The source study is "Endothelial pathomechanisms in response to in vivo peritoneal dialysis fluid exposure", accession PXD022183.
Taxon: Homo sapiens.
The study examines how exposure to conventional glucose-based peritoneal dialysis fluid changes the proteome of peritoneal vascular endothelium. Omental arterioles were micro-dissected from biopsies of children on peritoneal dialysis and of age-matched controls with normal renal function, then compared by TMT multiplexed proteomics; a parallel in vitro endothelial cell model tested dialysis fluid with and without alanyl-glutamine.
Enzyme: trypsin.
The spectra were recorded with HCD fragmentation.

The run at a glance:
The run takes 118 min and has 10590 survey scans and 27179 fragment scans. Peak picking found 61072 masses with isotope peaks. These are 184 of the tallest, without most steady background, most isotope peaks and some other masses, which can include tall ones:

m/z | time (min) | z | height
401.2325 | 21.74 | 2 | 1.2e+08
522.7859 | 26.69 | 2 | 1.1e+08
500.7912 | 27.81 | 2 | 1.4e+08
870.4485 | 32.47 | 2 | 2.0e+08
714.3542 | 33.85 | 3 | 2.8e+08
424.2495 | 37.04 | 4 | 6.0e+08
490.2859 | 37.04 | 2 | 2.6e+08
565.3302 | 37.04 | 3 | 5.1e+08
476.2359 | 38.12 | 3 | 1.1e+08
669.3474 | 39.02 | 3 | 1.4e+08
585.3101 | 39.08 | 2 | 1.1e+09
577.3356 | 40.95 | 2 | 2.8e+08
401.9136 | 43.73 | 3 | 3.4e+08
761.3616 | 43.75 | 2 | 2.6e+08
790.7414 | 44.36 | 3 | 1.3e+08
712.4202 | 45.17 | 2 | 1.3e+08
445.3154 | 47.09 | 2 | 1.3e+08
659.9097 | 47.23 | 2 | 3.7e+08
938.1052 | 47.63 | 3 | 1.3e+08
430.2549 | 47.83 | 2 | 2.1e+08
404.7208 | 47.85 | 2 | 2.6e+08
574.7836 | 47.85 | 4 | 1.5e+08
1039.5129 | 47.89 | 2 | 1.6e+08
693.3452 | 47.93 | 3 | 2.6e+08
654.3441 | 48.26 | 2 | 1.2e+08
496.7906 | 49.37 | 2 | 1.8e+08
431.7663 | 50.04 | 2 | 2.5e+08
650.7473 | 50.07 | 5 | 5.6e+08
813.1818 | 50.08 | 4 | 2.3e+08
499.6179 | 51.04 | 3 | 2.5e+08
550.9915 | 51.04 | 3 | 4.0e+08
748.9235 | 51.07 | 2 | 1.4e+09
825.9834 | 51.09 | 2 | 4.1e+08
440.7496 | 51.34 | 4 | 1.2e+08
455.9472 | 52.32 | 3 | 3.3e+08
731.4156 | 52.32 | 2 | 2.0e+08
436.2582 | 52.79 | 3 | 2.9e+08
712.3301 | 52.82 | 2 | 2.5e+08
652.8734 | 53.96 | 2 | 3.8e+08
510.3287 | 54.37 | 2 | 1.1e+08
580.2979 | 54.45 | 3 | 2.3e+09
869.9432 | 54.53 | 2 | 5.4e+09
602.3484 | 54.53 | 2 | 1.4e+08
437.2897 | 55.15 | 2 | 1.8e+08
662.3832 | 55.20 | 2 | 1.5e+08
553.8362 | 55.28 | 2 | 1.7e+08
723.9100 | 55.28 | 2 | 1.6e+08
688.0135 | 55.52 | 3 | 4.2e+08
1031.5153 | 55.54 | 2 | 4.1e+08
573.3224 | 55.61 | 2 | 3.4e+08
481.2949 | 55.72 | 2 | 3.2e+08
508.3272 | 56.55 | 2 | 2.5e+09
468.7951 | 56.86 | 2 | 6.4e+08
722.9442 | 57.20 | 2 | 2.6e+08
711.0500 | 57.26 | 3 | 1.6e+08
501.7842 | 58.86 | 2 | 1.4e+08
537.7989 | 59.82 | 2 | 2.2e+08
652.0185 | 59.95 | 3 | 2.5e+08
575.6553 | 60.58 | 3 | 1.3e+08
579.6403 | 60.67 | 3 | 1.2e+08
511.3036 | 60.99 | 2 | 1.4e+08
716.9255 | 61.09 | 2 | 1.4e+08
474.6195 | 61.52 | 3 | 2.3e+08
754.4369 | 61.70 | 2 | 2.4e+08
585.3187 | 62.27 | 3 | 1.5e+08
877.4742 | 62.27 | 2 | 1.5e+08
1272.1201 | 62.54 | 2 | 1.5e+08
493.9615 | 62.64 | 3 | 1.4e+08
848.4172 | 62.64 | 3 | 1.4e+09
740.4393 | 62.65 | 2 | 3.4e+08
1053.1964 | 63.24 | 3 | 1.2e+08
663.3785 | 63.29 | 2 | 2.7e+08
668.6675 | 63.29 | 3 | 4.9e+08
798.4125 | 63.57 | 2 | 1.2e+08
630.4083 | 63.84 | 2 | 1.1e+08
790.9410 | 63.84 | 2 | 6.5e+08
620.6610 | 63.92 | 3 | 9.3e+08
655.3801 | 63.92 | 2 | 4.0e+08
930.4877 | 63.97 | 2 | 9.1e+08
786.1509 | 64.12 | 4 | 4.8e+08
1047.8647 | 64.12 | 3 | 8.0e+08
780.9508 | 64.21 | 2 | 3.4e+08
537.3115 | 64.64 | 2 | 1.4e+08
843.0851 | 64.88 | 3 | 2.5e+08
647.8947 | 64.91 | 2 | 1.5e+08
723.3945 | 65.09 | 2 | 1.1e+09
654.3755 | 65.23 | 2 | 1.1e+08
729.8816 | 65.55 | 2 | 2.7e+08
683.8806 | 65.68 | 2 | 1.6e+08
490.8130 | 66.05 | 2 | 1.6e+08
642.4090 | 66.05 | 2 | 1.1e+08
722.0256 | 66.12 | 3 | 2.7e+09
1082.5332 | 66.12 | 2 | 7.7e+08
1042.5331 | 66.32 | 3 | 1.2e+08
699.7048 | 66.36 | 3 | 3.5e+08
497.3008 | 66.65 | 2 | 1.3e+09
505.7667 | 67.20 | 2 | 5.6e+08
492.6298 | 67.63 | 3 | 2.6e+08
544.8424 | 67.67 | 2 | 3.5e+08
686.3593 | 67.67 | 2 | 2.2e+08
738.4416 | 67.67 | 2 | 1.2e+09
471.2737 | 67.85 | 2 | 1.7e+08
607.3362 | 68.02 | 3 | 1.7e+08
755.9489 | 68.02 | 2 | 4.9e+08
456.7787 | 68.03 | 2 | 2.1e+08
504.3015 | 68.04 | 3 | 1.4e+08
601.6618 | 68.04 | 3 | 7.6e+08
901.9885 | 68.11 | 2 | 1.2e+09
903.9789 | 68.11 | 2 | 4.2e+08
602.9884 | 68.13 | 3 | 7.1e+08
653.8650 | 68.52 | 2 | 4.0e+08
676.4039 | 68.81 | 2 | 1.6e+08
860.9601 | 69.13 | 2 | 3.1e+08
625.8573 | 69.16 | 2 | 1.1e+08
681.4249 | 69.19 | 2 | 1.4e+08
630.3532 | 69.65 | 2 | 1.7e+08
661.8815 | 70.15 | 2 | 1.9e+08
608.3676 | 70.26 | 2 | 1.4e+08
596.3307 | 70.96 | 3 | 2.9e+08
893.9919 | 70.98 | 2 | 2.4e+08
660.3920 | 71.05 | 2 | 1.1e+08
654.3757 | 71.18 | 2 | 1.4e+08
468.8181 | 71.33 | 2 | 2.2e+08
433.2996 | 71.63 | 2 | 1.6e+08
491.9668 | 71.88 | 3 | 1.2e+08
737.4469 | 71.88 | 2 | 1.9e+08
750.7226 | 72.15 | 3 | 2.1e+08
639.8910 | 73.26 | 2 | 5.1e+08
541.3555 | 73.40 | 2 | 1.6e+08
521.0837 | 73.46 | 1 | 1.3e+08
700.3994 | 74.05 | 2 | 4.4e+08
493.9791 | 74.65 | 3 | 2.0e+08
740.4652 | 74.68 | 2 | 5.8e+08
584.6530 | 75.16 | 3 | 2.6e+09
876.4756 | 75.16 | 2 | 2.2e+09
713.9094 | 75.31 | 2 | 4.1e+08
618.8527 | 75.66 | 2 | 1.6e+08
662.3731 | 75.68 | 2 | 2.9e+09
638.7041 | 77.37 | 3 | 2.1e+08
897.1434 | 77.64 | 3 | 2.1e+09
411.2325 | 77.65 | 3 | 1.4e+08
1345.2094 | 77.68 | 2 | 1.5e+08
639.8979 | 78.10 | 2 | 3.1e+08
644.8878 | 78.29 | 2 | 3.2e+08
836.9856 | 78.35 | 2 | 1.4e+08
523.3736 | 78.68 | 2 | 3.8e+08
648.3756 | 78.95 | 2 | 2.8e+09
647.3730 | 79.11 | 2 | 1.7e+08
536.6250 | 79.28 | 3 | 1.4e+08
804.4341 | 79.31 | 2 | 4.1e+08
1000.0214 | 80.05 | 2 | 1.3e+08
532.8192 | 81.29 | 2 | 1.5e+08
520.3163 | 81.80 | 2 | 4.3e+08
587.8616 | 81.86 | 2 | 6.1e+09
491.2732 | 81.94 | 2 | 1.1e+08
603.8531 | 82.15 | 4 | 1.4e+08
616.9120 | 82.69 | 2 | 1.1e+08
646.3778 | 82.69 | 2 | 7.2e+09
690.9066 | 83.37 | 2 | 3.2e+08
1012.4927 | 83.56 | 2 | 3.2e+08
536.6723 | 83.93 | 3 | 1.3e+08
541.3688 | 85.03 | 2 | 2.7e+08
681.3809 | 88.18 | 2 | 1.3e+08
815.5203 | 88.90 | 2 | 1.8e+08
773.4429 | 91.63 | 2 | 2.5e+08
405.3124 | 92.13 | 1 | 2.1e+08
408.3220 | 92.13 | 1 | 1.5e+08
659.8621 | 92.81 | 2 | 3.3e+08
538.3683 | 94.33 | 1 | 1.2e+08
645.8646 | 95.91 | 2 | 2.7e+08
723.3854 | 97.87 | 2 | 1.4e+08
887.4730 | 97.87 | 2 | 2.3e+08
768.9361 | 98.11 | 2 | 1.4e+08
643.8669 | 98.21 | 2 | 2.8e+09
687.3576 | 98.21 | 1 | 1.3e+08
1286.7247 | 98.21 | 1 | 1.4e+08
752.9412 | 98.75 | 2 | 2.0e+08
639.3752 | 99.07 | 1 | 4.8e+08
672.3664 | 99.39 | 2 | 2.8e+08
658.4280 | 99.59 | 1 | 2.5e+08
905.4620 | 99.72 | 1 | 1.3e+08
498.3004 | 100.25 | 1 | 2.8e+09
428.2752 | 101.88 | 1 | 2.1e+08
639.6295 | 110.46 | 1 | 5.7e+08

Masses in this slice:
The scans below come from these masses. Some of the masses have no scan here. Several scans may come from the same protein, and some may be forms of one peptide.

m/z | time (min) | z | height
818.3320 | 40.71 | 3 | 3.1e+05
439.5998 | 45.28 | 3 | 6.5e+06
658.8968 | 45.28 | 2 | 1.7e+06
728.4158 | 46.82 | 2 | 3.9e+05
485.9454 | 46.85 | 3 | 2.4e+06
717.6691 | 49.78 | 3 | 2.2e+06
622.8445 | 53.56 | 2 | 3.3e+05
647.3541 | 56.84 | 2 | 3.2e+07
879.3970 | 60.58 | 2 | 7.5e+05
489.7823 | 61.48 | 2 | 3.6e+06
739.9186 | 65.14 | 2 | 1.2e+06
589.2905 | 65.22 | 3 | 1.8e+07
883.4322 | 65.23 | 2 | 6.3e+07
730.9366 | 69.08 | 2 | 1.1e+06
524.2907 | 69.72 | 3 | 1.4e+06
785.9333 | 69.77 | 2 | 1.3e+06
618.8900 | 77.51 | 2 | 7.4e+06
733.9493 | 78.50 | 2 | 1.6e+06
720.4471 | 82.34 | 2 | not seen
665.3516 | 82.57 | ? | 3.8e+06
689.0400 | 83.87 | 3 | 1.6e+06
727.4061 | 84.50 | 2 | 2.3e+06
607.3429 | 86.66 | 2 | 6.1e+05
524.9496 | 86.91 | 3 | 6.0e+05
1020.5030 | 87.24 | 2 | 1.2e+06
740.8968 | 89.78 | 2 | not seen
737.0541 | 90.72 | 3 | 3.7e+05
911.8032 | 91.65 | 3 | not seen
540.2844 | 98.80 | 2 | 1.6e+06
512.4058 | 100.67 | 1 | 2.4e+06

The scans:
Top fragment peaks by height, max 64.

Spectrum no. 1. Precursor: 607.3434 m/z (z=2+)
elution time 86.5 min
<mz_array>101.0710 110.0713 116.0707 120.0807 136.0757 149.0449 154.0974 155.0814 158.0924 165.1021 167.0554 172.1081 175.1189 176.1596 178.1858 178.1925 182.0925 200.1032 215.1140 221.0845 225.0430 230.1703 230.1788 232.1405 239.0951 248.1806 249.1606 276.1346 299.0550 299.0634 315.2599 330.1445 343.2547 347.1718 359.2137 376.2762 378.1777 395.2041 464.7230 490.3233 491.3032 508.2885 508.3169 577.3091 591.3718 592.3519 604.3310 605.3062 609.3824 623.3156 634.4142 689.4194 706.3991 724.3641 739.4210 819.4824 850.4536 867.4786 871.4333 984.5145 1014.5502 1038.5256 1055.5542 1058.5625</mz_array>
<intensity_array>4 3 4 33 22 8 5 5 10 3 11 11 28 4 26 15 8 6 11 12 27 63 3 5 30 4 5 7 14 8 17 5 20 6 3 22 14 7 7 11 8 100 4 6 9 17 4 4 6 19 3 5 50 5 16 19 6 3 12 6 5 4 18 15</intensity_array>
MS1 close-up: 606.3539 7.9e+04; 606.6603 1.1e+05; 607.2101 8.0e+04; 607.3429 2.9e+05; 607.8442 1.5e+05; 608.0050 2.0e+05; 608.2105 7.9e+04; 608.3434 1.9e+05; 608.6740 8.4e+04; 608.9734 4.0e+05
Identified fragments:
175.1189	y1 +R
232.1405	y2 +G
395.2041	y3 +Y
508.2885	y4 +L
623.3156	y5 +N[+0.9840]
724.3641	y6 +T
871.4333	y7 +F
343.2547	b1 +[+229.1629]-I
490.3233	b2 +F
591.3718	b3 +T
706.3991	b4 +N[+0.9840]
819.4824	b5 +L
158.0924	y1-17
215.1140	y2-17
378.1777	y3-17
315.2599	a1
120.0807	Imm-F
136.0757	Imm-Y
230.1703	intact tag
Best candidate: [+229.1629]-IFTN[+0.9840]LYGR, secure, 99%

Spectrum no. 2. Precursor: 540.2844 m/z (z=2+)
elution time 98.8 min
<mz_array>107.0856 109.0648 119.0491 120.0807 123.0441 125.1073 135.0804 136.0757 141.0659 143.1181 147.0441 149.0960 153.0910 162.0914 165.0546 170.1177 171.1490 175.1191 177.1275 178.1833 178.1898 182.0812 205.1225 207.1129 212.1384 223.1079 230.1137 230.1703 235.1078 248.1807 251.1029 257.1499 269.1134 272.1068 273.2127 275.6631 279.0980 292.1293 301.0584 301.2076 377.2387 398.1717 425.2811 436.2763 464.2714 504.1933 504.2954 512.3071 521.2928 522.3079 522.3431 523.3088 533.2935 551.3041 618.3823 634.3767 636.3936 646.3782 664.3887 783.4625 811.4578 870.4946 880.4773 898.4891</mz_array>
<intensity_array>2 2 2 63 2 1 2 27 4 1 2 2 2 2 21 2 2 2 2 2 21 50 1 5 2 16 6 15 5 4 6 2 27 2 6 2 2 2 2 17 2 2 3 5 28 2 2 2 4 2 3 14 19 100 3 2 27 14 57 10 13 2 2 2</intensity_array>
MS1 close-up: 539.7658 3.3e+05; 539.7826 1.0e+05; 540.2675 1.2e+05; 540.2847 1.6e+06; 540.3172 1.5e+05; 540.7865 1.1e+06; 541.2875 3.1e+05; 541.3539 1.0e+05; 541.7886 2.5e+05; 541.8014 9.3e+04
Identified fragments:
182.0812	y1 +Y
269.1134	y2 +S
301.2076	b1 +[+229.1629]-A
464.2714	b2 +Y
551.3041	b3 +S
664.3887	b4 +L
811.4578	b5 +F
898.4891	b6 +S
251.1029	y2-18
398.1717	y3-18
533.2935	b3-18
646.3782	b4-18
880.4773	b6-18
273.2127	a1
436.2763	a2
523.3088	a3
636.3936	a4
783.4625	a5
870.4946	a6
207.1129	int FS-28
235.1078	int FS
120.0807	Imm-F
136.0757	Imm-Y
230.1703	intact tag
Best candidate: [+229.1629]-AYSLFSY, secure, 99%

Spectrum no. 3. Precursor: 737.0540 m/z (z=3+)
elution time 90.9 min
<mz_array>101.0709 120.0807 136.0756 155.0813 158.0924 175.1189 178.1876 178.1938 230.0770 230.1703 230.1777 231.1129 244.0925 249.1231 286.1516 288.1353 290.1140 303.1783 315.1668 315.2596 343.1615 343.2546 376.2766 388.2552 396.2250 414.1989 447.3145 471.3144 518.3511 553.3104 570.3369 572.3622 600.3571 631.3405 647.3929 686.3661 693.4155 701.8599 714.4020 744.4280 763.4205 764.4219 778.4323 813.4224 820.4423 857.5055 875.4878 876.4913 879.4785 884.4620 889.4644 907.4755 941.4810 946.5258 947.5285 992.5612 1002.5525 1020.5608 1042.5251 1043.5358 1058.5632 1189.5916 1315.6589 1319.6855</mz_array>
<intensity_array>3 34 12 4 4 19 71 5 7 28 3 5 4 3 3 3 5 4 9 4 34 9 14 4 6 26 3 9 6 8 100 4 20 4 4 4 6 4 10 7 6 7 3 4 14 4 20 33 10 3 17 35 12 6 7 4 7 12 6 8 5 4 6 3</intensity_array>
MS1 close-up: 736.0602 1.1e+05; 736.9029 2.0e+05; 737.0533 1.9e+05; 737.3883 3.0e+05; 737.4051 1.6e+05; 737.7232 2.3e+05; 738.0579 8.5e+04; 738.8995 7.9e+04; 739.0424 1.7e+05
Identified fragments:
175.1189	y1 +R
303.1783	y2 +Q
570.3369	y5 +PGL
813.4224	y7 +QD
884.4620	y8 +A
941.4810	y9 +G
1042.5251	y10 +T
1189.5916	y11 +F
343.2546	b1 +[+229.1629]-L
471.3144	b2 +Q
600.3571	b3 +E
763.4205	b4 +Y
820.4423	b5 +G
907.4755	b6 +S
1020.5608	b7 +I
158.0924	y1-17
286.1516	y2-17
553.3104	y5-17
889.4644	b6-18
1002.5525	b7-18
315.2596	a1
572.3622	a3
879.4785	a6
992.5612	a7
155.0813	int PG
231.1129	int FT-18
244.0925	int QD
249.1231	int FT
396.2250	int PGLQ
101.0709	Imm-Q
120.0807	Imm-F
136.0756	Imm-Y
230.1703	intact tag
Best candidate: [+229.1629]-LQEYGSIFTGAQDPGLQR, secure, 99%

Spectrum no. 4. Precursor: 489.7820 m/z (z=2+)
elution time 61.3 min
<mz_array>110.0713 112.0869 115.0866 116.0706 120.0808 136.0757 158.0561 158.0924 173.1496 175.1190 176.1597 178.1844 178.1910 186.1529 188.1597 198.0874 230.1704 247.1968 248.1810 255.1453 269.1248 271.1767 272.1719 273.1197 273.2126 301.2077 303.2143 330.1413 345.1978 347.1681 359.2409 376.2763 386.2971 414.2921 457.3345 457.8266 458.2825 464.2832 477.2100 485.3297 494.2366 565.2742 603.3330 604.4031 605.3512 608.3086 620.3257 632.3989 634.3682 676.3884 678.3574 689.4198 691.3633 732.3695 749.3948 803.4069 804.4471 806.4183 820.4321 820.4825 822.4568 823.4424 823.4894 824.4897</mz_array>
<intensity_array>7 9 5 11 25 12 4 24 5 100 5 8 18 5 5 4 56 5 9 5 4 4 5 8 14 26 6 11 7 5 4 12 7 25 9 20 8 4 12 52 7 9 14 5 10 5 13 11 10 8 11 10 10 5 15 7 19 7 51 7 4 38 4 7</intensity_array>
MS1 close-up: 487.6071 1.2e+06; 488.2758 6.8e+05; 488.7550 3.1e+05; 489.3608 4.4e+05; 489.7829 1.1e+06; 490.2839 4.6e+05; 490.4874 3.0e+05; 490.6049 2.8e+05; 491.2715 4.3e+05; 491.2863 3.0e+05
Identified fragments:
175.1190	y1 +R
347.1681	y3 +GD
494.2366	y4 +F
565.2742	y5 +A
678.3574	y6 +L
301.2077	b1 +[+229.1629]-A
414.2921	b2 +L
485.3297	b3 +A
632.3989	b4 +F
689.4198	b5 +G
804.4471	b6 +D
158.0924	y1-17
273.1197	y2-17
330.1413	y3-17
477.2100	y4-17
273.2126	a1
386.2971	a2
457.3345	a3
604.4031	a4
112.0869	Imm-R-17
120.0808	Imm-F
230.1704	intact tag
Best candidate: [+229.1629]-ALAFGDR, secure, 99%

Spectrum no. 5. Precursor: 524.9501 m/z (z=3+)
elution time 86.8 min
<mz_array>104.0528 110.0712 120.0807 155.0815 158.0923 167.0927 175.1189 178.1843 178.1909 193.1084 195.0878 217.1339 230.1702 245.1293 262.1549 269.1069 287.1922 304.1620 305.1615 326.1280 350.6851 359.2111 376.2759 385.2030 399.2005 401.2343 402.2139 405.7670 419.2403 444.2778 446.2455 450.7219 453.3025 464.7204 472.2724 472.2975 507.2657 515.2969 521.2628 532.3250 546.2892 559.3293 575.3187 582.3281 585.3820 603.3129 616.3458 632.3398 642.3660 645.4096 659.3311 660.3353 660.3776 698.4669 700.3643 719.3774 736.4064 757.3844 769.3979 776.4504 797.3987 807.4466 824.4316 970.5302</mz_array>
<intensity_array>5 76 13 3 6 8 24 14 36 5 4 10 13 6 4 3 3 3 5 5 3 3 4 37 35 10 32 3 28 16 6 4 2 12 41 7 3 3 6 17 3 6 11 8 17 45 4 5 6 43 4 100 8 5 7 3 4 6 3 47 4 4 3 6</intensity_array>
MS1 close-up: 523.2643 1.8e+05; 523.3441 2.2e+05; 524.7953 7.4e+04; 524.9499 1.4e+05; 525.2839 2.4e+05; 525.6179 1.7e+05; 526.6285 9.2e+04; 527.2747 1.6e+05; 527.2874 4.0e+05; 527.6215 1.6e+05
Identified fragments:
175.1189	y1 +R
419.2403	y3 +PF
532.3250	y4 +L
645.4096	y5 +L
776.4504	y6 +M
970.5302	y8 +GH
287.1922	b1 +[+229.1629]-G
401.2343	b3 +GG
472.2724	b4 +A
603.3129	b5 +M
660.3353	b6 +G
797.3987	b7 +H
399.2005	b7^2
464.7204	b8^2 +M
521.2628	b9^2 +L
158.0923	y1-17
305.1615	y2-17
402.2139	y3-17
515.2969	y4-17
444.2778	a4
575.3187	a5
632.3398	a6
769.3979	a7
167.0927	int GH-28
195.0878	int GH
217.1339	int PF-28
245.1293	int PF
269.1069	int HM
326.1280	int MGH
104.0528	Imm-M
110.0712	Imm-H
120.0807	Imm-F
230.1702	intact tag
Best candidate: [+229.1629]-GGGAMGHMLLPFR, secure, 99%

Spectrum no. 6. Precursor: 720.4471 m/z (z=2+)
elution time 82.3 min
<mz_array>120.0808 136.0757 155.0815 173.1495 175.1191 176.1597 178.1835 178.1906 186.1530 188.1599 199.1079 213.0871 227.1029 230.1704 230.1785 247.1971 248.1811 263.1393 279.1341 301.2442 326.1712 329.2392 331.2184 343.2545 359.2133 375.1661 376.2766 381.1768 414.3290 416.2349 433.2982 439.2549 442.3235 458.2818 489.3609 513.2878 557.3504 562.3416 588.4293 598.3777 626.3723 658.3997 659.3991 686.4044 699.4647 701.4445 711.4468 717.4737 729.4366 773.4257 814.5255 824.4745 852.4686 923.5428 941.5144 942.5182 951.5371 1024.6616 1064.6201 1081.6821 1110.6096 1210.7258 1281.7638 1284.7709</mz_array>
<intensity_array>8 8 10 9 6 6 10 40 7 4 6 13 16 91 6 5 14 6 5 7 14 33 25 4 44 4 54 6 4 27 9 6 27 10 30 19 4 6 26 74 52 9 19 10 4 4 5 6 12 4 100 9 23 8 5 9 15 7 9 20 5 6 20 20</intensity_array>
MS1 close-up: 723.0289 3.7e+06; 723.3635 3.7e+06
Identified fragments:
376.2766	y1 +K[+229.1629]
489.3609	y2 +L
588.4293	y3 +V
717.4737	y4 +E
814.5255	y5 +P
1024.6616	y7 +PI
1081.6821	y8 +G
359.2133	b1 +[+229.1629]-E
416.2349	b2 +G
513.2878	b3 +P
626.3723	b4 +I
852.4686	b6 +PE
951.5371	b7 +V
1064.6201	b8 +L
699.4647	y4-18
331.2184	a1
598.3777	a4
824.4745	a6
923.5428	a7
711.4468	prec-18^2
155.0815	int GP
199.1079	int PE-28
227.1029	int PE
326.1712	int PEV
439.2549	int IPEV
230.1704	intact tag
Best candidate: [+229.1629]-EGPIPEVLK[+229.1629], secure, 99%

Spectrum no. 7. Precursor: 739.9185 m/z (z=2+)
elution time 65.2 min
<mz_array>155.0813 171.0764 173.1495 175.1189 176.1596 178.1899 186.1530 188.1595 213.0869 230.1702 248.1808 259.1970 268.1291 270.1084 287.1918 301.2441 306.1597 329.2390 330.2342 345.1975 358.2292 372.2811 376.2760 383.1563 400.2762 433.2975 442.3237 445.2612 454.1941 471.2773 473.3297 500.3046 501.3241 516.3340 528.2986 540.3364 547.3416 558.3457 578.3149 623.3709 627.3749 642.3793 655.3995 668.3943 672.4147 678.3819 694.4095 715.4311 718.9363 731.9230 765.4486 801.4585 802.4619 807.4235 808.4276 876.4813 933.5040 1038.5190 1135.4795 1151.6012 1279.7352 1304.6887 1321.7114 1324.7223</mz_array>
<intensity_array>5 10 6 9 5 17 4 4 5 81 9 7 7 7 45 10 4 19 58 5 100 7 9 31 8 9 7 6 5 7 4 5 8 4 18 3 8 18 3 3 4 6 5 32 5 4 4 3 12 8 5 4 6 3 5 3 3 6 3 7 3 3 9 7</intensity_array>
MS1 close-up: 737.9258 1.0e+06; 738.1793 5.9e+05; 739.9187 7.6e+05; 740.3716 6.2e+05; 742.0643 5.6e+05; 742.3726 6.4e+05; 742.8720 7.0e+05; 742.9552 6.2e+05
Identified fragments:
376.2760	y1 +K[+229.1629]
433.2975	y2 +G
547.3416	y3 +N
678.3819	y4 +M
807.4235	y5 +E
329.2390	b1 +[+229.1629]-V
442.3237	b2 +I
672.4147	b4 +TE
801.4585	b5 +E
301.2441	a1
230.1702	intact tag
Best candidate: [+229.1629]-VITEEMNGK[+229.1629], probable, 90%

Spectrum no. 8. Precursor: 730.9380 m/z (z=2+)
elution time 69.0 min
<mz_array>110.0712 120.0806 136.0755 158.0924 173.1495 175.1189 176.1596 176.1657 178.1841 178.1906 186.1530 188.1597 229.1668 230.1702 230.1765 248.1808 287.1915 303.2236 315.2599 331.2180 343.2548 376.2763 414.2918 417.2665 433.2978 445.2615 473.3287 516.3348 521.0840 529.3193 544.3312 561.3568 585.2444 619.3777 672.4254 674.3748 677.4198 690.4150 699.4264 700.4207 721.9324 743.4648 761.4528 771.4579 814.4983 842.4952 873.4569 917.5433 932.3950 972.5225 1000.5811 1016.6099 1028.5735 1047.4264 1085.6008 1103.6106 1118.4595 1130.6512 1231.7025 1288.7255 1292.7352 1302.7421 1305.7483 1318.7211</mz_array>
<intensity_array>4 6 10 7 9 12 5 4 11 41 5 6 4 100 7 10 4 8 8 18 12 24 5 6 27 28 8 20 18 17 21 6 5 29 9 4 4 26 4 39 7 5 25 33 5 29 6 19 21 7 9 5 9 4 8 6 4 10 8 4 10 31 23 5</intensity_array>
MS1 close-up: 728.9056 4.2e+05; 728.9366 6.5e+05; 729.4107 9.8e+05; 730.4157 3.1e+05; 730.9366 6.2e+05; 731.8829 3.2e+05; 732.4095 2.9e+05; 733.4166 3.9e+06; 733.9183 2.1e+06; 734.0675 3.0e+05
Identified fragments:
376.2763	y1 +K[+229.1629]
343.2548	b1 +[+229.1629]-L
529.3193	b3 +EG
873.4569	b7
972.5225	b8 +V
1085.6008	b9 +L
315.2599	a1
721.9324	prec-18^2
230.1702	intact tag
Best candidate: [+229.1629]-LEGGESAVLK[+229.1629], favoured, 70%; else [+229.1629]-LITEDVQGK[+229.1629], outside chance, 5%
More than one peptide fits the precursor and some of the fragments.

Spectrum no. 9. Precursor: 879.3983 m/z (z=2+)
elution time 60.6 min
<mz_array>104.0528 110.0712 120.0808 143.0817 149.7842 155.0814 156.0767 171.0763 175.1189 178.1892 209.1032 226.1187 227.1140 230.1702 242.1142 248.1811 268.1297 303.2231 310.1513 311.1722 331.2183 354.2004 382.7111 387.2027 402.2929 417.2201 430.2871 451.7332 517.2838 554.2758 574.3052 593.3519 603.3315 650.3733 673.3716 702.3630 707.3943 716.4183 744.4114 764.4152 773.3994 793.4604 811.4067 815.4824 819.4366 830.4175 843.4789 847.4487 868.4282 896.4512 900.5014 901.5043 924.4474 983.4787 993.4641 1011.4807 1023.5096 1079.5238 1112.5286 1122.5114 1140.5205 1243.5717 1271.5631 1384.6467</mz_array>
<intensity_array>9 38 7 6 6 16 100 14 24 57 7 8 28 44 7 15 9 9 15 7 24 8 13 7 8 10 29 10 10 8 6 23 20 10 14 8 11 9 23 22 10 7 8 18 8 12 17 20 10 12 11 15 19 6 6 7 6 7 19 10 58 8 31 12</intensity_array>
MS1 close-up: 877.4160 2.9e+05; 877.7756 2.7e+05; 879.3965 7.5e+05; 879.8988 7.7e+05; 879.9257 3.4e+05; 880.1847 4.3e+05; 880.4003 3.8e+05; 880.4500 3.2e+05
Identified fragments:
156.0767	y1 +H
227.1140	y2 +A
331.2183	b1 +[+229.1629]-T
430.2871	b2 +V
593.3519	b3 +Y
650.3733	b4 +G
707.3943	b5 +G
764.4152	b6 +G
924.4474	b7 +C[+57.0215]
1011.4807	b8 +S
1140.5205	b9 +E
1271.5631	b10 +M
1384.6467	b11 +L
209.1032	y2-18
310.1513	y3-64
554.2758	y5-64
993.4641	b8-18
1122.5114	b9-18
303.2231	a1
402.2929	a2
896.4512	a7
983.4787	a8
1112.5286	a9
1243.5717	a10
104.0528	Imm-M
110.0712	Imm-H
230.1702	intact tag
Best candidate: [+229.1629]-TVYGGGC[+57.0215]SEMLM[+15.9949]AH, secure, 99%

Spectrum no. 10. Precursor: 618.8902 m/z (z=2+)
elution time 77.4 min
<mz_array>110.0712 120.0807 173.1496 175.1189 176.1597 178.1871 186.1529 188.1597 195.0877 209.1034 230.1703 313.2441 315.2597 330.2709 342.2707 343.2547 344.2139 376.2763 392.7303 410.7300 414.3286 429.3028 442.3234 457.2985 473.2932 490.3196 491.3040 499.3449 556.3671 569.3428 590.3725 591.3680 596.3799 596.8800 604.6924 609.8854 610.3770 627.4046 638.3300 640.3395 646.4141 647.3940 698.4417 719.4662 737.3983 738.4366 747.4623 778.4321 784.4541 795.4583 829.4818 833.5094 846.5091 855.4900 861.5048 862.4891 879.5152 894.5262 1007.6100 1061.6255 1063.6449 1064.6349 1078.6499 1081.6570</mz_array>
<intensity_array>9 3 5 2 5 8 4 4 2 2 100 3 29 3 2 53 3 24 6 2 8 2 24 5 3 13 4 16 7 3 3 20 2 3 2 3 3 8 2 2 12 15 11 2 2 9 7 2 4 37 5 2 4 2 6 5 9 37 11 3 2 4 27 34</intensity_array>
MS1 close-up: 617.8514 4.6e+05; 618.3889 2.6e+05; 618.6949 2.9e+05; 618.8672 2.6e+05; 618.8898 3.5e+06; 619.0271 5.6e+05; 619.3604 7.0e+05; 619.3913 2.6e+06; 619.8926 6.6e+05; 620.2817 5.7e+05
Identified fragments:
376.2763	y1 +K[+229.1629]
490.3196	y2 +N
738.4366	y4 +TF
795.4583	y5 +G
894.5262	y6 +V
343.2547	b1 +[+229.1629]-I
442.3234	b2 +V
499.3449	b3 +G
747.4623	b5 +TF
861.5048	b6 +N
473.2932	y2-17
778.4321	y5-17
315.2597	a1
414.3286	a2
719.4662	a5
833.5094	a6
609.8854	prec-18^2
610.3770	prec-17^2
120.0807	Imm-F
230.1703	intact tag
Best candidate: [+229.1629]-IVGTFNK[+229.1629], uncertain, 50%; else [+229.1629]-IVGFTNK[+229.1629], outside chance, 35%
The order of two neighbouring residues is in doubt.

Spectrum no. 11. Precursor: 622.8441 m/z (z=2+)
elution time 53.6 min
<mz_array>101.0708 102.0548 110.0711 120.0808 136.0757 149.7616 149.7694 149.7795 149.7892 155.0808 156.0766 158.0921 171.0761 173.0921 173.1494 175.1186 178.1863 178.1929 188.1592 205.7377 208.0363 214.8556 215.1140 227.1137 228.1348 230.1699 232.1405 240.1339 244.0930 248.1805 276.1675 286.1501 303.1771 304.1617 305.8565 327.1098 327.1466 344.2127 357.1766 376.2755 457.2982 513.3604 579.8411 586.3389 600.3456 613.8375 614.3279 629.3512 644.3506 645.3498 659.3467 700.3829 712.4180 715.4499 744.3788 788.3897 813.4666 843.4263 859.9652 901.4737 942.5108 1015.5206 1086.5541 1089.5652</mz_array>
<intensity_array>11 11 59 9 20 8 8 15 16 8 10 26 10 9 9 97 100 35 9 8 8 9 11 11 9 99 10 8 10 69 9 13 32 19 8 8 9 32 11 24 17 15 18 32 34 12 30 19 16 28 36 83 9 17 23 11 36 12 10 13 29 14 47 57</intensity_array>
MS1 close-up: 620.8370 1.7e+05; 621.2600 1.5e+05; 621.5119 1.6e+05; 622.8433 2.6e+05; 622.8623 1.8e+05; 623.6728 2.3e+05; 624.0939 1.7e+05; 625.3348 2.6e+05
Identified fragments:
175.1186	y1 +R
232.1405	y2 +G
303.1771	y3 +A
659.3467	y6 +NIE
788.3897	y7 +E
901.4737	y8 +L
344.2127	b1 +[+229.1629]-N
457.2982	b2 +L
586.3389	b3 +E
700.3829	b4 +N
813.4666	b5 +I
942.5108	b6 +E
158.0921	y1-17
215.1140	y2-17
286.1501	y3-17
613.8375	prec-18^2
614.3279	prec-17^2
357.1766	int LEN
102.0548	Imm-E
230.1699	intact tag
Best candidate: [+229.1629]-NLENIEAGR, secure, 99%

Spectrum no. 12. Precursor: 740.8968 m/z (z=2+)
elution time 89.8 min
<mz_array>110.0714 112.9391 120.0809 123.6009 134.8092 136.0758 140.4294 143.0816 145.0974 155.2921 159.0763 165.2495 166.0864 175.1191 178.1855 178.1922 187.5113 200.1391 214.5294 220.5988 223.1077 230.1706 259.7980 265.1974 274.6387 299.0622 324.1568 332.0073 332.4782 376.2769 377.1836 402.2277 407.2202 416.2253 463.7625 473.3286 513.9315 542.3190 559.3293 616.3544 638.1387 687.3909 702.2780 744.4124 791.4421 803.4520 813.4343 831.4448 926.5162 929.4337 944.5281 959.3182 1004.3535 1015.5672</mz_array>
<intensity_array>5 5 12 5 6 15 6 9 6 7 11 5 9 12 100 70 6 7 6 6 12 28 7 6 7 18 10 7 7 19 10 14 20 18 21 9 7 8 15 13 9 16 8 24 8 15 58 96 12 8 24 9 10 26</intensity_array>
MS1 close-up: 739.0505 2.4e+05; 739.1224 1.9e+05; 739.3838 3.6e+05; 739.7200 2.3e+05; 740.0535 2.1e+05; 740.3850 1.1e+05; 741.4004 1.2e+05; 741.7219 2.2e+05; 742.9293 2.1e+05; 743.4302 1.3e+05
Identified fragments:
166.0864	y1 +F
223.1077	y2 +G
324.1568	y3 +T
559.3293	b3 +[+229.1629]-TVE
616.3544	b4 +G
687.3909	b5 +A
744.4124	b6 +G
831.4448	b7 +S
944.5281	b8 +I
1015.5672	b9 +A
377.1836	y4-18
813.4343	b7-18
926.5162	b8-18
803.4520	a7
120.0809	Imm-F
230.1706	intact tag
Best candidate: [+229.1629]-TVEGAGSIAAATGF, secure, 99%

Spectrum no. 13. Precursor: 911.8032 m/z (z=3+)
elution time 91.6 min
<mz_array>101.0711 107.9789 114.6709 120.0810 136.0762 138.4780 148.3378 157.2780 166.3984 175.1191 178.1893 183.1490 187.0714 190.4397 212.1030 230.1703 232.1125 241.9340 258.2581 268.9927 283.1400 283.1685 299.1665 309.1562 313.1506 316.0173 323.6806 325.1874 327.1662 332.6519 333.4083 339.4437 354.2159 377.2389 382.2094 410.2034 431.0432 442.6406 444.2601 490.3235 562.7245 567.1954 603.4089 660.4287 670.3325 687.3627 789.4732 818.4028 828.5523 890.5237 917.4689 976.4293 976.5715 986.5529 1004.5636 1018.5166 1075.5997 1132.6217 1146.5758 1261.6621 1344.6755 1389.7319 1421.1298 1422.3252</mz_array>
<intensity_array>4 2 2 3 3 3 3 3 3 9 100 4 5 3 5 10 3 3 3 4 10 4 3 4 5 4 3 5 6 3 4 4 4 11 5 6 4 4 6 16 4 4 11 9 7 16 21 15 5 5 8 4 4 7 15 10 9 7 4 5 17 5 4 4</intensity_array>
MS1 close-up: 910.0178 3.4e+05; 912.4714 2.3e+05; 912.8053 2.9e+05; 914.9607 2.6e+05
Identified fragments:
175.1191	y1 +R
687.3627	y6
818.4028	y7 +M
917.4689	y8 +V
1018.5166	y9 +T
1146.5758	y10 +Q
1344.6755	y12 +PT
377.2389	b1 +[+229.1629]-F
490.3235	b2 +I
603.4089	b3 +I
660.4287	b4 +G
789.4732	b5 +E
1004.5636	b7 +SQ
1075.5997	b8 +A
1132.6217	b9 +G
1261.6621	b10 +E
1389.7319	b11 +Q
670.3325	y6-17
986.5529	b7-18
976.5715	a7
187.0714	int GE
283.1400	int PGQ
309.1562	int QPT-18
327.1662	int QPT
382.2094	int PGQV
101.0711	Imm-Q
120.0810	Imm-F
230.1703	intact tag
Best candidate: [+229.1629]-FIIGESQAGEQPTQTVMPGQVMR, secure, 99%

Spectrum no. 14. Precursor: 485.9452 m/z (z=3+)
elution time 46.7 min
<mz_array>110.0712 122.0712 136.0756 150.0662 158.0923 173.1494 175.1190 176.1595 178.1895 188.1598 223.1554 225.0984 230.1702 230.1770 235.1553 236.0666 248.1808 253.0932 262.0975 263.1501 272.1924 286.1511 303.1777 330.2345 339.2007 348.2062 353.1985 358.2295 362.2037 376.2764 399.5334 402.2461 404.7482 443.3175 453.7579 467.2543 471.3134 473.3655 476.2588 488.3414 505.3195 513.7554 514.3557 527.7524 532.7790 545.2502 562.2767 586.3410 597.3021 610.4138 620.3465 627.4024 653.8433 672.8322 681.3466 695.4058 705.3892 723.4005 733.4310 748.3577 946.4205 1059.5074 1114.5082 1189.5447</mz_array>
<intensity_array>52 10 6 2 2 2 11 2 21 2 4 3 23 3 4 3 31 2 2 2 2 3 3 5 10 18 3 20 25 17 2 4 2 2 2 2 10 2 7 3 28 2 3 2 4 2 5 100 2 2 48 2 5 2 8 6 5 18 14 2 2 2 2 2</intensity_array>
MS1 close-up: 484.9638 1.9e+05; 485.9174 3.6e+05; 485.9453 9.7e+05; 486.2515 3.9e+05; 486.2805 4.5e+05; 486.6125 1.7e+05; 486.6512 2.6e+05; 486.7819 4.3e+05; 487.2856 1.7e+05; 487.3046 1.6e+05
Identified fragments:
376.2764	y1 +K[+229.1629]
505.3195	y2 +E
620.3465	y3 +D
733.4310	y4 +I
358.2295	b1 +[+229.1629]-Q
471.3134	b2 +I
586.3410	b3 +D
723.4005	b4 +H
362.2037	b4^2
476.2588	b6^2 +ID
705.3892	b4-18
353.1985	b4-18^2
467.2543	b6-18^2
330.2345	a1
443.3175	a2
695.4058	a4
225.0984	int DH-28
253.0932	int DH
110.0712	Imm-H
230.1702	intact tag
Best candidate: [+229.1629]-QIDHIDEK[+229.1629], secure, 99%

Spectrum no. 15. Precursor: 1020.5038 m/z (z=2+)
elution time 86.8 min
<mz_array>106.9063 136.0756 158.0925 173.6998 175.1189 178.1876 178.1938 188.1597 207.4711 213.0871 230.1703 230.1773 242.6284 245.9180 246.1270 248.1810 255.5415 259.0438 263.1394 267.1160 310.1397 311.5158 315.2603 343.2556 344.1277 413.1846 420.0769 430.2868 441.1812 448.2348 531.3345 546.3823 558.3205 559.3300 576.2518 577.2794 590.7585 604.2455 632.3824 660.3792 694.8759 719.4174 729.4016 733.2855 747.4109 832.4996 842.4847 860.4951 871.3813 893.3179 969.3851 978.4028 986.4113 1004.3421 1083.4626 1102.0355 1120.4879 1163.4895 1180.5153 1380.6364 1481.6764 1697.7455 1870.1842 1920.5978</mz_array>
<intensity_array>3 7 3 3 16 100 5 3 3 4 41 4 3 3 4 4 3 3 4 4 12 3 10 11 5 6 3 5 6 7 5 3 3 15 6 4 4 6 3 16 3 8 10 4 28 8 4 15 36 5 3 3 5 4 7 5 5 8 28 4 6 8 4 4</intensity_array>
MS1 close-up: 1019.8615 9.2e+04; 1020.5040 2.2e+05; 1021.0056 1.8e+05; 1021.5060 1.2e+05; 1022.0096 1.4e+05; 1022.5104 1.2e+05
Identified fragments:
175.1189	y1 +R
448.2348	y3 +C[+57.0215]L
577.2794	y4 +E
871.3813	y6 +MY
986.4113	y7 +D
1083.4626	y8 +P
1180.5153	y9 +P
590.7585	y9^2
1380.6364	y11 +SL
1481.6764	y12 +T
1697.7455	y14 +SE
343.2556	b1 +[+229.1629]-I
430.2868	b2 +S
559.3300	b3 +E
660.3792	b4 +T
747.4109	b5 +S
860.4951	b6 +L
158.0925	y1-17
969.3851	y7-17
1163.4895	y9-17
729.4016	b5-18
842.4847	b6-18
315.2603	a1
531.3345	a3
632.3824	a4
719.4174	a5
832.4996	a6
213.0871	int PD
310.1397	int PPD
344.1277	int PDM
441.1812	int PPDM
604.2455	int PPDMY
733.2855	int PPDMYE
136.0756	Imm-Y
230.1703	intact tag
Best candidate: [+229.1629]-ISETSLPPDMYEC[+57.0215]LR, secure, 99%

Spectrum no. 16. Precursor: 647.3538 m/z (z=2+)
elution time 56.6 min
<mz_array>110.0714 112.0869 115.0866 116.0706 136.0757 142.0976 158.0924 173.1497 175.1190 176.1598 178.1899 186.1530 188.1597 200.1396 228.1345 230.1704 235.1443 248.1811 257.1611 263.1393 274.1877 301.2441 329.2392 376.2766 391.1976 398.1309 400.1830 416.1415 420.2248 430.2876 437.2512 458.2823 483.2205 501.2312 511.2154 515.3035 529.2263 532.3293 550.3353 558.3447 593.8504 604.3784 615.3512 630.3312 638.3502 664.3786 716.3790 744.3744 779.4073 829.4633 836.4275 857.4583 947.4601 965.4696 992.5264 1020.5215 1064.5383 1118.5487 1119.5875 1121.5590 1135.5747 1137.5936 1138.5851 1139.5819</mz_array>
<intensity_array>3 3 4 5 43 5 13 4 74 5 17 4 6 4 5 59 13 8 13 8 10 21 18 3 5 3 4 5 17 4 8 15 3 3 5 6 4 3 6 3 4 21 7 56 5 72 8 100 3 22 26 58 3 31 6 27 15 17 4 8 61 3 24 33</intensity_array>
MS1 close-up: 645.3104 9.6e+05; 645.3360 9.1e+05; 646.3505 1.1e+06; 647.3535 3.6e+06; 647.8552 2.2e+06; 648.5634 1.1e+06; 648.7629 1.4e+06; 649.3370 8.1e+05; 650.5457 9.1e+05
Identified fragments:
175.1190	y1 +R
274.1877	y2 +V
437.2512	y3 +Y
550.3353	y4 +I
664.3786	y5 +N
779.4073	y6 +D
836.4275	y7 +G
965.4696	y8 +E
329.2392	b1 +[+229.1629]-V
458.2823	b2 +E
515.3035	b3 +G
630.3312	b4 +D
744.3744	b5 +N
857.4583	b6 +I
1020.5215	b7 +Y
1119.5875	b8 +V
158.0924	y1-17
257.1611	y2-17
420.2248	y3-17
947.4601	y8-18
301.2441	a1
430.2876	a2
716.3790	a5
829.4633	a6
992.5264	a7
638.3502	prec-18^2
200.1396	int NI-28
228.1345	int NI
235.1443	int YV-28
263.1393	int YV
391.1976	int NIY
400.1830	int GDNI
416.1415	int EGDN
112.0869	Imm-R-17
136.0757	Imm-Y
230.1704	intact tag
Best candidate: [+229.1629]-VEGDNIYVR, secure, 99%

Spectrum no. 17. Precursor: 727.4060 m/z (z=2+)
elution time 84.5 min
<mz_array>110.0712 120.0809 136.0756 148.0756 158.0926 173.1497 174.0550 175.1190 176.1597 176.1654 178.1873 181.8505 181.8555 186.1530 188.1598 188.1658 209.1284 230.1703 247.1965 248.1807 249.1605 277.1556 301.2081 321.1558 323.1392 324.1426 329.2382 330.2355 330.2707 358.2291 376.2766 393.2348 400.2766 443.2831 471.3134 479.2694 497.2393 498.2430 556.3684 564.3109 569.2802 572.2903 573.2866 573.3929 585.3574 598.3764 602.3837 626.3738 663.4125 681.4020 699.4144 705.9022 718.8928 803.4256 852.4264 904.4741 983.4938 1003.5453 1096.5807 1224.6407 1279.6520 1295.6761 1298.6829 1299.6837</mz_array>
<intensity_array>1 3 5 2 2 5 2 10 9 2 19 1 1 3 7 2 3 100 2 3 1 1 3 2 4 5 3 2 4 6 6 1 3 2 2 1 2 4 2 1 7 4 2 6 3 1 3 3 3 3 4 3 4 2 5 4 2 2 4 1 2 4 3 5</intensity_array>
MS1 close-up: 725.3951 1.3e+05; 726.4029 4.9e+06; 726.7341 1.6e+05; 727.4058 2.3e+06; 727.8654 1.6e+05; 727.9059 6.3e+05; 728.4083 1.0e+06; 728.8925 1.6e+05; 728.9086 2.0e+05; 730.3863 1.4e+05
Identified fragments:
175.1190	y1 +R
983.4938	y7
1096.5807	y8 +I
358.2291	b1 +[+229.1629]-Q
471.3134	b2 +I
585.3574	b3 +N
803.4256	b4 +W[+31.9898]
904.4741	b5 +T
1003.5453	b6 +V
158.0926	y1-17
321.1558	y2-17
852.4264	y6-17
330.2355	a1
718.8928	prec-17^2
136.0756	Imm-Y
230.1703	intact tag
Best candidate: [+229.1629]-QINW[+31.9898]TVLYR, probable, 90%

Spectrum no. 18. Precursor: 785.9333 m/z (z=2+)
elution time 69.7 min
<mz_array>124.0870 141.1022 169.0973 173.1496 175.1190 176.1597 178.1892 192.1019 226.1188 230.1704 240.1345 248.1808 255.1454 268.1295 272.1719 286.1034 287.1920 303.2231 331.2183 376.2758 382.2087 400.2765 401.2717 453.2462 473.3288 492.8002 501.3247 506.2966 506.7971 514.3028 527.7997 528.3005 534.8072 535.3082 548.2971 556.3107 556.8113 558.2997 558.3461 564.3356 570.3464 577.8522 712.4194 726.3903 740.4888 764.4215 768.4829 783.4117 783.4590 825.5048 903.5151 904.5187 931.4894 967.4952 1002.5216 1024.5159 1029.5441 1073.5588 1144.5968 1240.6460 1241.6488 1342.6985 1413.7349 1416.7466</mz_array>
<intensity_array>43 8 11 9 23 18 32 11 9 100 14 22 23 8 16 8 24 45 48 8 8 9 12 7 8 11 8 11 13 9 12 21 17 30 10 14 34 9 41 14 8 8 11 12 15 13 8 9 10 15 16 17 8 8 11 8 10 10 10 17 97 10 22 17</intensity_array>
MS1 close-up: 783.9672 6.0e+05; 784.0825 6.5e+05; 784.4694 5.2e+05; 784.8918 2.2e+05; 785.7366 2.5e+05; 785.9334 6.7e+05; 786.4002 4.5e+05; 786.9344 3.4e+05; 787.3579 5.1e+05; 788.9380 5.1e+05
Identified fragments:
175.1190	y1 +R
272.1719	y2 +P
1240.6460	y13
331.2183	b1 +[+229.1629]-T
570.3464	b4 +PAA
712.4194	b6 +AA
783.4590	b7 +A
255.1454	y2-17
303.2231	a1
400.2765	a2
230.1704	intact tag
Best candidate: [+229.1629]-TPAAAAAMNLASPR, probable, 90%

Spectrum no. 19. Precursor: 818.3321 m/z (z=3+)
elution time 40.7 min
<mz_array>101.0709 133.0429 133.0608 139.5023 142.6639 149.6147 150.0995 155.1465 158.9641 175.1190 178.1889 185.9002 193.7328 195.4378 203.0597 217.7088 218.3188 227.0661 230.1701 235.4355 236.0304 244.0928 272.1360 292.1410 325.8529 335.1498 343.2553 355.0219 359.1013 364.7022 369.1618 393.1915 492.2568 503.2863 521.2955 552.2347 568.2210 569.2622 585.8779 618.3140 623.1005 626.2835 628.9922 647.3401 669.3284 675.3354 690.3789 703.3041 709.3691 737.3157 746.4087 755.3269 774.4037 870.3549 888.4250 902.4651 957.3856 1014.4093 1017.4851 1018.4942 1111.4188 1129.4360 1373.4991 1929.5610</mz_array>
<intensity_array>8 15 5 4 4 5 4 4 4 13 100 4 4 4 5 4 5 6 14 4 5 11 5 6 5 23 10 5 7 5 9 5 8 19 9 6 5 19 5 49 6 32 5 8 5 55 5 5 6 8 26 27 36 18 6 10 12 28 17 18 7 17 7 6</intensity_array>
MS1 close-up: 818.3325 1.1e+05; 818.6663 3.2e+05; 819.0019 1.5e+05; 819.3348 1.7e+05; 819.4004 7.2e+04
Identified fragments:
175.1190	y1 +R
335.1498	y2 +C[+57.0215]
569.2622	y4 +PH
626.2835	y5 +G
755.3269	y6 +E
870.3549	y7 +D
957.3856	y8 +S
1014.4093	y9 +G
1129.4360	y10 +D
343.2553	b1 +[+229.1629]-L
503.2863	b2 +C[+57.0215]
618.3140	b3 +N[+0.9840]
675.3354	b4 +G
774.4037	b5 +V
902.4651	b6 +Q
1017.4851	b7 +D
552.2347	y4-17
737.3157	y6-18
369.1618	y6-18^2
1111.4188	y10-18
647.3401	a4
746.4087	a5
244.0928	int QD
292.1410	int GPH
101.0709	Imm-Q
133.0429	Imm-C(cam)
230.1701	intact tag
1018.4942	b7 13C
Best candidate: [+229.1629]-LC[+57.0215]N[+0.9840]GVQDC[+57.0215]M[+15.9949]DGSDEGPHC[+57.0215]R, secure, 99%

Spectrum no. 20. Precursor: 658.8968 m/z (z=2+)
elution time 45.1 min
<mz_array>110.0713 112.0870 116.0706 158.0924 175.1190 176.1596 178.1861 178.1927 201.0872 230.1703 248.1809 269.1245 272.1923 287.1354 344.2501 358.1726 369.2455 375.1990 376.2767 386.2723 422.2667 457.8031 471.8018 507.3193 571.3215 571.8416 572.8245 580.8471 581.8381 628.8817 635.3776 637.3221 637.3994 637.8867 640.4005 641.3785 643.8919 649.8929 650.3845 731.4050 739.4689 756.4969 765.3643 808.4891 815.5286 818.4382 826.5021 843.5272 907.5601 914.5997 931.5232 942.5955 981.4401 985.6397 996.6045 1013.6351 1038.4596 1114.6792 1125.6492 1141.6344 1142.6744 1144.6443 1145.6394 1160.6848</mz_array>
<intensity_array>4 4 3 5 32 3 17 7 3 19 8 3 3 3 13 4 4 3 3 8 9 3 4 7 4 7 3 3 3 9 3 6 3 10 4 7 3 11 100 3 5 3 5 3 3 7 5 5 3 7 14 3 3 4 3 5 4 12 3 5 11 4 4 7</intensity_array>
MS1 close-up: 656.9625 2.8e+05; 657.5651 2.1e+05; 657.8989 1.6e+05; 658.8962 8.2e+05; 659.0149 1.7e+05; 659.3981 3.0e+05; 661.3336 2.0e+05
Identified fragments:
175.1190	y1 +R
375.1990	y3 +AE
731.4050	y7
818.4382	y8 +S
931.5232	y9 +I
386.2723	b1 +[+229.1629]-R
756.4969	b5
843.5272	b6 +S
422.2667	b6^2
942.5955	b7 +V
471.8018	b7^2
1013.6351	b8 +A
507.3193	b8^2
1142.6744	b9 +E
571.8416	b9^2
158.0924	y1-17
287.1354	y2-17
358.1726	y3-17
640.4005	b4-17
739.4689	b5-17
826.5021	b6-17
996.6045	b8-17
1125.6492	b9-17
815.5286	a6
914.5997	a7
985.6397	a8
1114.6792	a9
649.8929	prec-18^2
650.3845	prec-17^2
201.0872	int AE
112.0870	Imm-R-17
230.1703	intact tag
Best candidate: [+229.1629]-RISAVSVAER, secure, 99%

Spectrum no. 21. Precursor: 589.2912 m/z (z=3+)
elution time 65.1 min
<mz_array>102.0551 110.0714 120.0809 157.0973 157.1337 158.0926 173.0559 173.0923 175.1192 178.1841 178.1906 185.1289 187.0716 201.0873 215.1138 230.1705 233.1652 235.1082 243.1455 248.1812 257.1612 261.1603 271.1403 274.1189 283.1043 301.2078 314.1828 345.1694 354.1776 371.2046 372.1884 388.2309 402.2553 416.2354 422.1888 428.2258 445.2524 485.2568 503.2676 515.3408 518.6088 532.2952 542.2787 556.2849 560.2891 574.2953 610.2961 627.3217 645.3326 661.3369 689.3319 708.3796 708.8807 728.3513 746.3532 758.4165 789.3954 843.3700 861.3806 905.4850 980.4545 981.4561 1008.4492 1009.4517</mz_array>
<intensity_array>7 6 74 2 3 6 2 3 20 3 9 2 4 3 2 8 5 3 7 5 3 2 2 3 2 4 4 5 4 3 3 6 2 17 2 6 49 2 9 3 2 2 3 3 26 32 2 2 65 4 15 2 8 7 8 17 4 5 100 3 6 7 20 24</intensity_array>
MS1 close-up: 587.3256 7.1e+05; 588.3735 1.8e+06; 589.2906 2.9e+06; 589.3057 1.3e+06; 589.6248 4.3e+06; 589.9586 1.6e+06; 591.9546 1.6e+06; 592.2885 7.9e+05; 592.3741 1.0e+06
Identified fragments:
175.1192	y1 +R
388.2309	y4 +GGV
445.2524	y5 +G
574.2953	y6 +E
645.3326	y7 +A
758.4165	y8 +L
905.4850	y9 +F
301.2078	b1 +[+229.1629]-A
416.2354	b2 +D
503.2676	b3 +S
560.2891	b4 +G
689.3319	b5 +E
746.3532	b6 +G
861.3806	b7 +D
1008.4492	b8 +F
158.0926	y1-17
257.1612	y2-17
314.1828	y3-17
371.2046	y4-17
428.2258	y5-17
556.2849	y6-18
627.3217	y7-18
485.2568	b3-18
542.2787	b4-18
843.3700	b7-18
532.2952	a4
661.3369	a5
980.4545	a8
157.0973	int GV
157.1337	int LA-28
173.0559	int GD
173.0923	int AE-28
185.1289	int LA
187.0716	int GE
201.0873	int AE
233.1652	int FL-28
261.1603	int FL
271.1403	int GGGV
102.0551	Imm-E
120.0809	Imm-F
230.1705	intact tag
981.4561	a8 13C
1009.4517	b8 13C
Best candidate: [+229.1629]-ADSGEGDFLAEGGGVR, secure, 99%

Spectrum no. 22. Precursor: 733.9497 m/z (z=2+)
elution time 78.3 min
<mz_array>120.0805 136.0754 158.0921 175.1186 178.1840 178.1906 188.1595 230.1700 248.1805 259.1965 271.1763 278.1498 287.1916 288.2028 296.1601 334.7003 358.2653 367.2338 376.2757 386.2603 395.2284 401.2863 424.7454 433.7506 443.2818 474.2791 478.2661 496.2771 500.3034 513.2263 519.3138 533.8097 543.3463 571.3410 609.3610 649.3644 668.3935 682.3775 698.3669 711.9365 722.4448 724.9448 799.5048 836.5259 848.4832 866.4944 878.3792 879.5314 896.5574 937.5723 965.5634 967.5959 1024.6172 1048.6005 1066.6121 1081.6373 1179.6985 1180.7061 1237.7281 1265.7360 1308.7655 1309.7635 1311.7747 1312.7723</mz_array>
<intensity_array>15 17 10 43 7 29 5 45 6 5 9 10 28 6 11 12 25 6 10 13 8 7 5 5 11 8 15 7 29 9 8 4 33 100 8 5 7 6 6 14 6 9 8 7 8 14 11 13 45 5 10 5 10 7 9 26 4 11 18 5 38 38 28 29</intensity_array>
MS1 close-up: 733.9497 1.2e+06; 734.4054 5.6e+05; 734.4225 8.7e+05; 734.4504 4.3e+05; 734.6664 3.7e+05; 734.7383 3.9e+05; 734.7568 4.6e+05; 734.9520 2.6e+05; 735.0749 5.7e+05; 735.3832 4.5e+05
Identified fragments:
175.1186	y1 +R
288.2028	y2 +L
401.2863	y3 +L
799.5048	y7
896.5574	y8 +P
967.5959	y9 +A
1024.6172	y10 +G
1081.6373	y11 +G
1180.7061	y12 +V
287.1916	b1 +[+229.1629]-G
386.2603	b2 +V
443.2818	b3 +G
500.3034	b4 +G
571.3410	b5 +A
668.3935	b6 +P
866.4944	b8 +PT
965.5634	b9 +V
1066.6121	b10 +T
1179.6985	b11 +L
158.0921	y1-17
271.1763	y2-17
879.5314	y8-17
848.4832	b8-18
1048.6005	b10-18
259.1965	a1
358.2653	a2
543.3463	a5
937.5723	a9
724.9448	prec-18^2
278.1498	int PPT-18
296.1601	int PPT
395.2284	int PPTV
496.2771	int PPTVT
609.3610	int PPTVTL
230.1700	intact tag
Best candidate: [+229.1629]-GVGGAPPTVTLLR, secure, 99%

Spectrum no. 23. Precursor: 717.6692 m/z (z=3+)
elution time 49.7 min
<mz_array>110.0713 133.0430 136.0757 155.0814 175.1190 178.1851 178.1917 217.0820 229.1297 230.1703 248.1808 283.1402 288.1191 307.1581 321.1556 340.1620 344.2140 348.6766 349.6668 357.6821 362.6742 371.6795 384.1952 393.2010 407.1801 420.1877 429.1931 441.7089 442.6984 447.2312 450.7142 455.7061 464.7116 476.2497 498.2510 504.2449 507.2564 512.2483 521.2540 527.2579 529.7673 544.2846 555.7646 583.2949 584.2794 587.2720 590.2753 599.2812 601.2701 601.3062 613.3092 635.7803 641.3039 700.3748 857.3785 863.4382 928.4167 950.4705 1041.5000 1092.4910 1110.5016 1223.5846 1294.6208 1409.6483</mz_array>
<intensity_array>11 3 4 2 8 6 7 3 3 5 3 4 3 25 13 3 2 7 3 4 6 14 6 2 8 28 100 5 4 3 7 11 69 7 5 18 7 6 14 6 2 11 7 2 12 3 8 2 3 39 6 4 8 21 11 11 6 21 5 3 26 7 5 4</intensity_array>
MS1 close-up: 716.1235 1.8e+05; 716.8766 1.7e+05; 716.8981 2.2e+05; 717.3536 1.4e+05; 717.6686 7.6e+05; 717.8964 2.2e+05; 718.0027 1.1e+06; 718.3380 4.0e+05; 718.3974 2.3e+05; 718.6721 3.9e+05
Identified fragments:
175.1190	y1 +R
447.2312	y4 +GQS
544.2846	y5 +P
601.3062	y6 +G
700.3748	y7 +V
863.4382	y8 +Y
950.4705	y9 +S
1110.5016	y10 +C[+57.0215]
1223.5846	y11 +L
1294.6208	y12 +A
1409.6483	y13 +D
344.2140	b2 +[+229.1629]-GG
504.2449	b3 +C[+57.0215]
641.3039	b4 +H
321.1556	b4^2
371.6795	b5^2 +T
857.3785	b6 +D
429.1931	b6^2
928.4167	b7 +A
464.7116	b7^2
1041.5000	b8 +L
521.2540	b8^2
601.2701	b9^2 +C[+57.0215]
527.2579	y5-17
583.2949	y6-18
584.2794	y6-17
1092.4910	y10-18
362.6742	b5-18^2
420.1877	b6-18^2
455.7061	b7-18^2
512.2483	b8-18^2
635.7803	b10-18^2
476.2497	a3
613.3092	a4
155.0814	int GP
217.0820	int TD
283.1402	int PGQ
288.1191	int TDA
340.1620	int GPGQ
110.0713	Imm-H
133.0430	Imm-C(cam)
136.0757	Imm-Y
230.1703	intact tag
Best candidate: [+229.1629]-GGC[+57.0215]HTDALC[+57.0215]SYVGPGQSR, secure, 99%

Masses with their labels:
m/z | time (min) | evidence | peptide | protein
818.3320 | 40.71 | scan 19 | [+229.1629]-LC[+57.0215]N[+0.9840]GVQDC[+57.0215]M[+15.9949]DGSDEGPHC[+57.0215]R | LRP1
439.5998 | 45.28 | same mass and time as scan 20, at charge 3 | [+229.1629]-RISAVSVAER | DHX9
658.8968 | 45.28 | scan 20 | [+229.1629]-RISAVSVAER | DHX9
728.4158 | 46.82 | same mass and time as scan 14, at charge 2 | [+229.1629]-QIDHIDEK[+229.1629] | LUM
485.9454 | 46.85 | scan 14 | [+229.1629]-QIDHIDEK[+229.1629] | LUM
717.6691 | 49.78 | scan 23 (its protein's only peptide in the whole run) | [+229.1629]-GGC[+57.0215]HTDALC[+57.0215]SYVGPGQSR | STAB1 (rests on one peptide)
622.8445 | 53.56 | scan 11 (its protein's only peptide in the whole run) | [+229.1629]-NLENIEAGR | NBEAL2 (rests on one peptide)
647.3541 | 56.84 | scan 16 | [+229.1629]-VEGDNIYVR | EPB41L2
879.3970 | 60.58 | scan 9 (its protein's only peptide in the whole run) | [+229.1629]-TVYGGGC[+57.0215]SEMLM[+15.9949]AH | CCT2 (rests on one peptide)
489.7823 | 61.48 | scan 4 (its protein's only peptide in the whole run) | [+229.1629]-ALAFGDR | ACSF3 (rests on one peptide)
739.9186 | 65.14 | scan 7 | [+229.1629]-VITEEMNGK[+229.1629] | EPB41L2
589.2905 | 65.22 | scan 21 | [+229.1629]-ADSGEGDFLAEGGGVR | FGA
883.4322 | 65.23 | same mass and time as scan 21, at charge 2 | [+229.1629]-ADSGEGDFLAEGGGVR | FGA
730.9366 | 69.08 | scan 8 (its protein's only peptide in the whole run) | [+229.1629]-LEGGESAVLK[+229.1629] (uncertain) | ITGA8, if the peptide is right (rests on one peptide)
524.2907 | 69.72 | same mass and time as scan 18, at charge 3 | [+229.1629]-TPAAAAAMNLASPR | SRRM2
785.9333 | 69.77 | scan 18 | [+229.1629]-TPAAAAAMNLASPR | SRRM2
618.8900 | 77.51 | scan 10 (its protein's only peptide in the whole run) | [+229.1629]-IVGTFNK[+229.1629] (uncertain) | ADAMTS5, if the peptide is right (rests on one peptide)
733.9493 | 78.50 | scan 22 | [+229.1629]-GVGGAPPTVTLLR | LRP1
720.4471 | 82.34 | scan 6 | [+229.1629]-EGPIPEVLK[+229.1629] | CTSD
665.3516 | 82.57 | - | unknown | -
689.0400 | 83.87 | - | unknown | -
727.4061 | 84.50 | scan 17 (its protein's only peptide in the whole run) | [+229.1629]-QINW[+31.9898]TVLYR | RPL24 (rests on one peptide)
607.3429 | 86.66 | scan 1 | [+229.1629]-IFTN[+0.9840]LYGR | NDUFV1
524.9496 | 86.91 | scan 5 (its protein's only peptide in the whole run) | [+229.1629]-GGGAMGHMLLPFR | SDR39U1 (rests on one peptide)
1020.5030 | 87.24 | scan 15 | [+229.1629]-ISETSLPPDMYEC[+57.0215]LR | LUM
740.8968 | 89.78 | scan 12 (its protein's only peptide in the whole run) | [+229.1629]-TVEGAGSIAAATGF | SNCA (rests on one peptide)
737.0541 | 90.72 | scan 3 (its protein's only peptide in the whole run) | [+229.1629]-LQEYGSIFTGAQDPGLQR | WASHC1 (or a close relative) (rests on one peptide)
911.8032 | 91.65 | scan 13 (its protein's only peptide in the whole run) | [+229.1629]-FIIGESQAGEQPTQTVMPGQVMR | GPHN (rests on one peptide)
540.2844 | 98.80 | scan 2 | [+229.1629]-AYSLFSY | APCS
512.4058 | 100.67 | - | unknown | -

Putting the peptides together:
- Scans 7 and 16: 2 peptides of Band 4.1-like protein 2 (EPB41L2, O43491). These scans cover residues 617-625 and 704-712 of its 1005 residues.
- Scans 14 and 15: 2 peptides of Lumican (LUM, P51884). These scans cover residues 77-84 and 316-330 of its 338 residues.
- Scans 19 and 22: 2 peptides of Prolow-density lipoprotein receptor-related protein 1 (LRP1, Q07954). These scans cover residues 91-109 and 771-783 of its 4544 residues.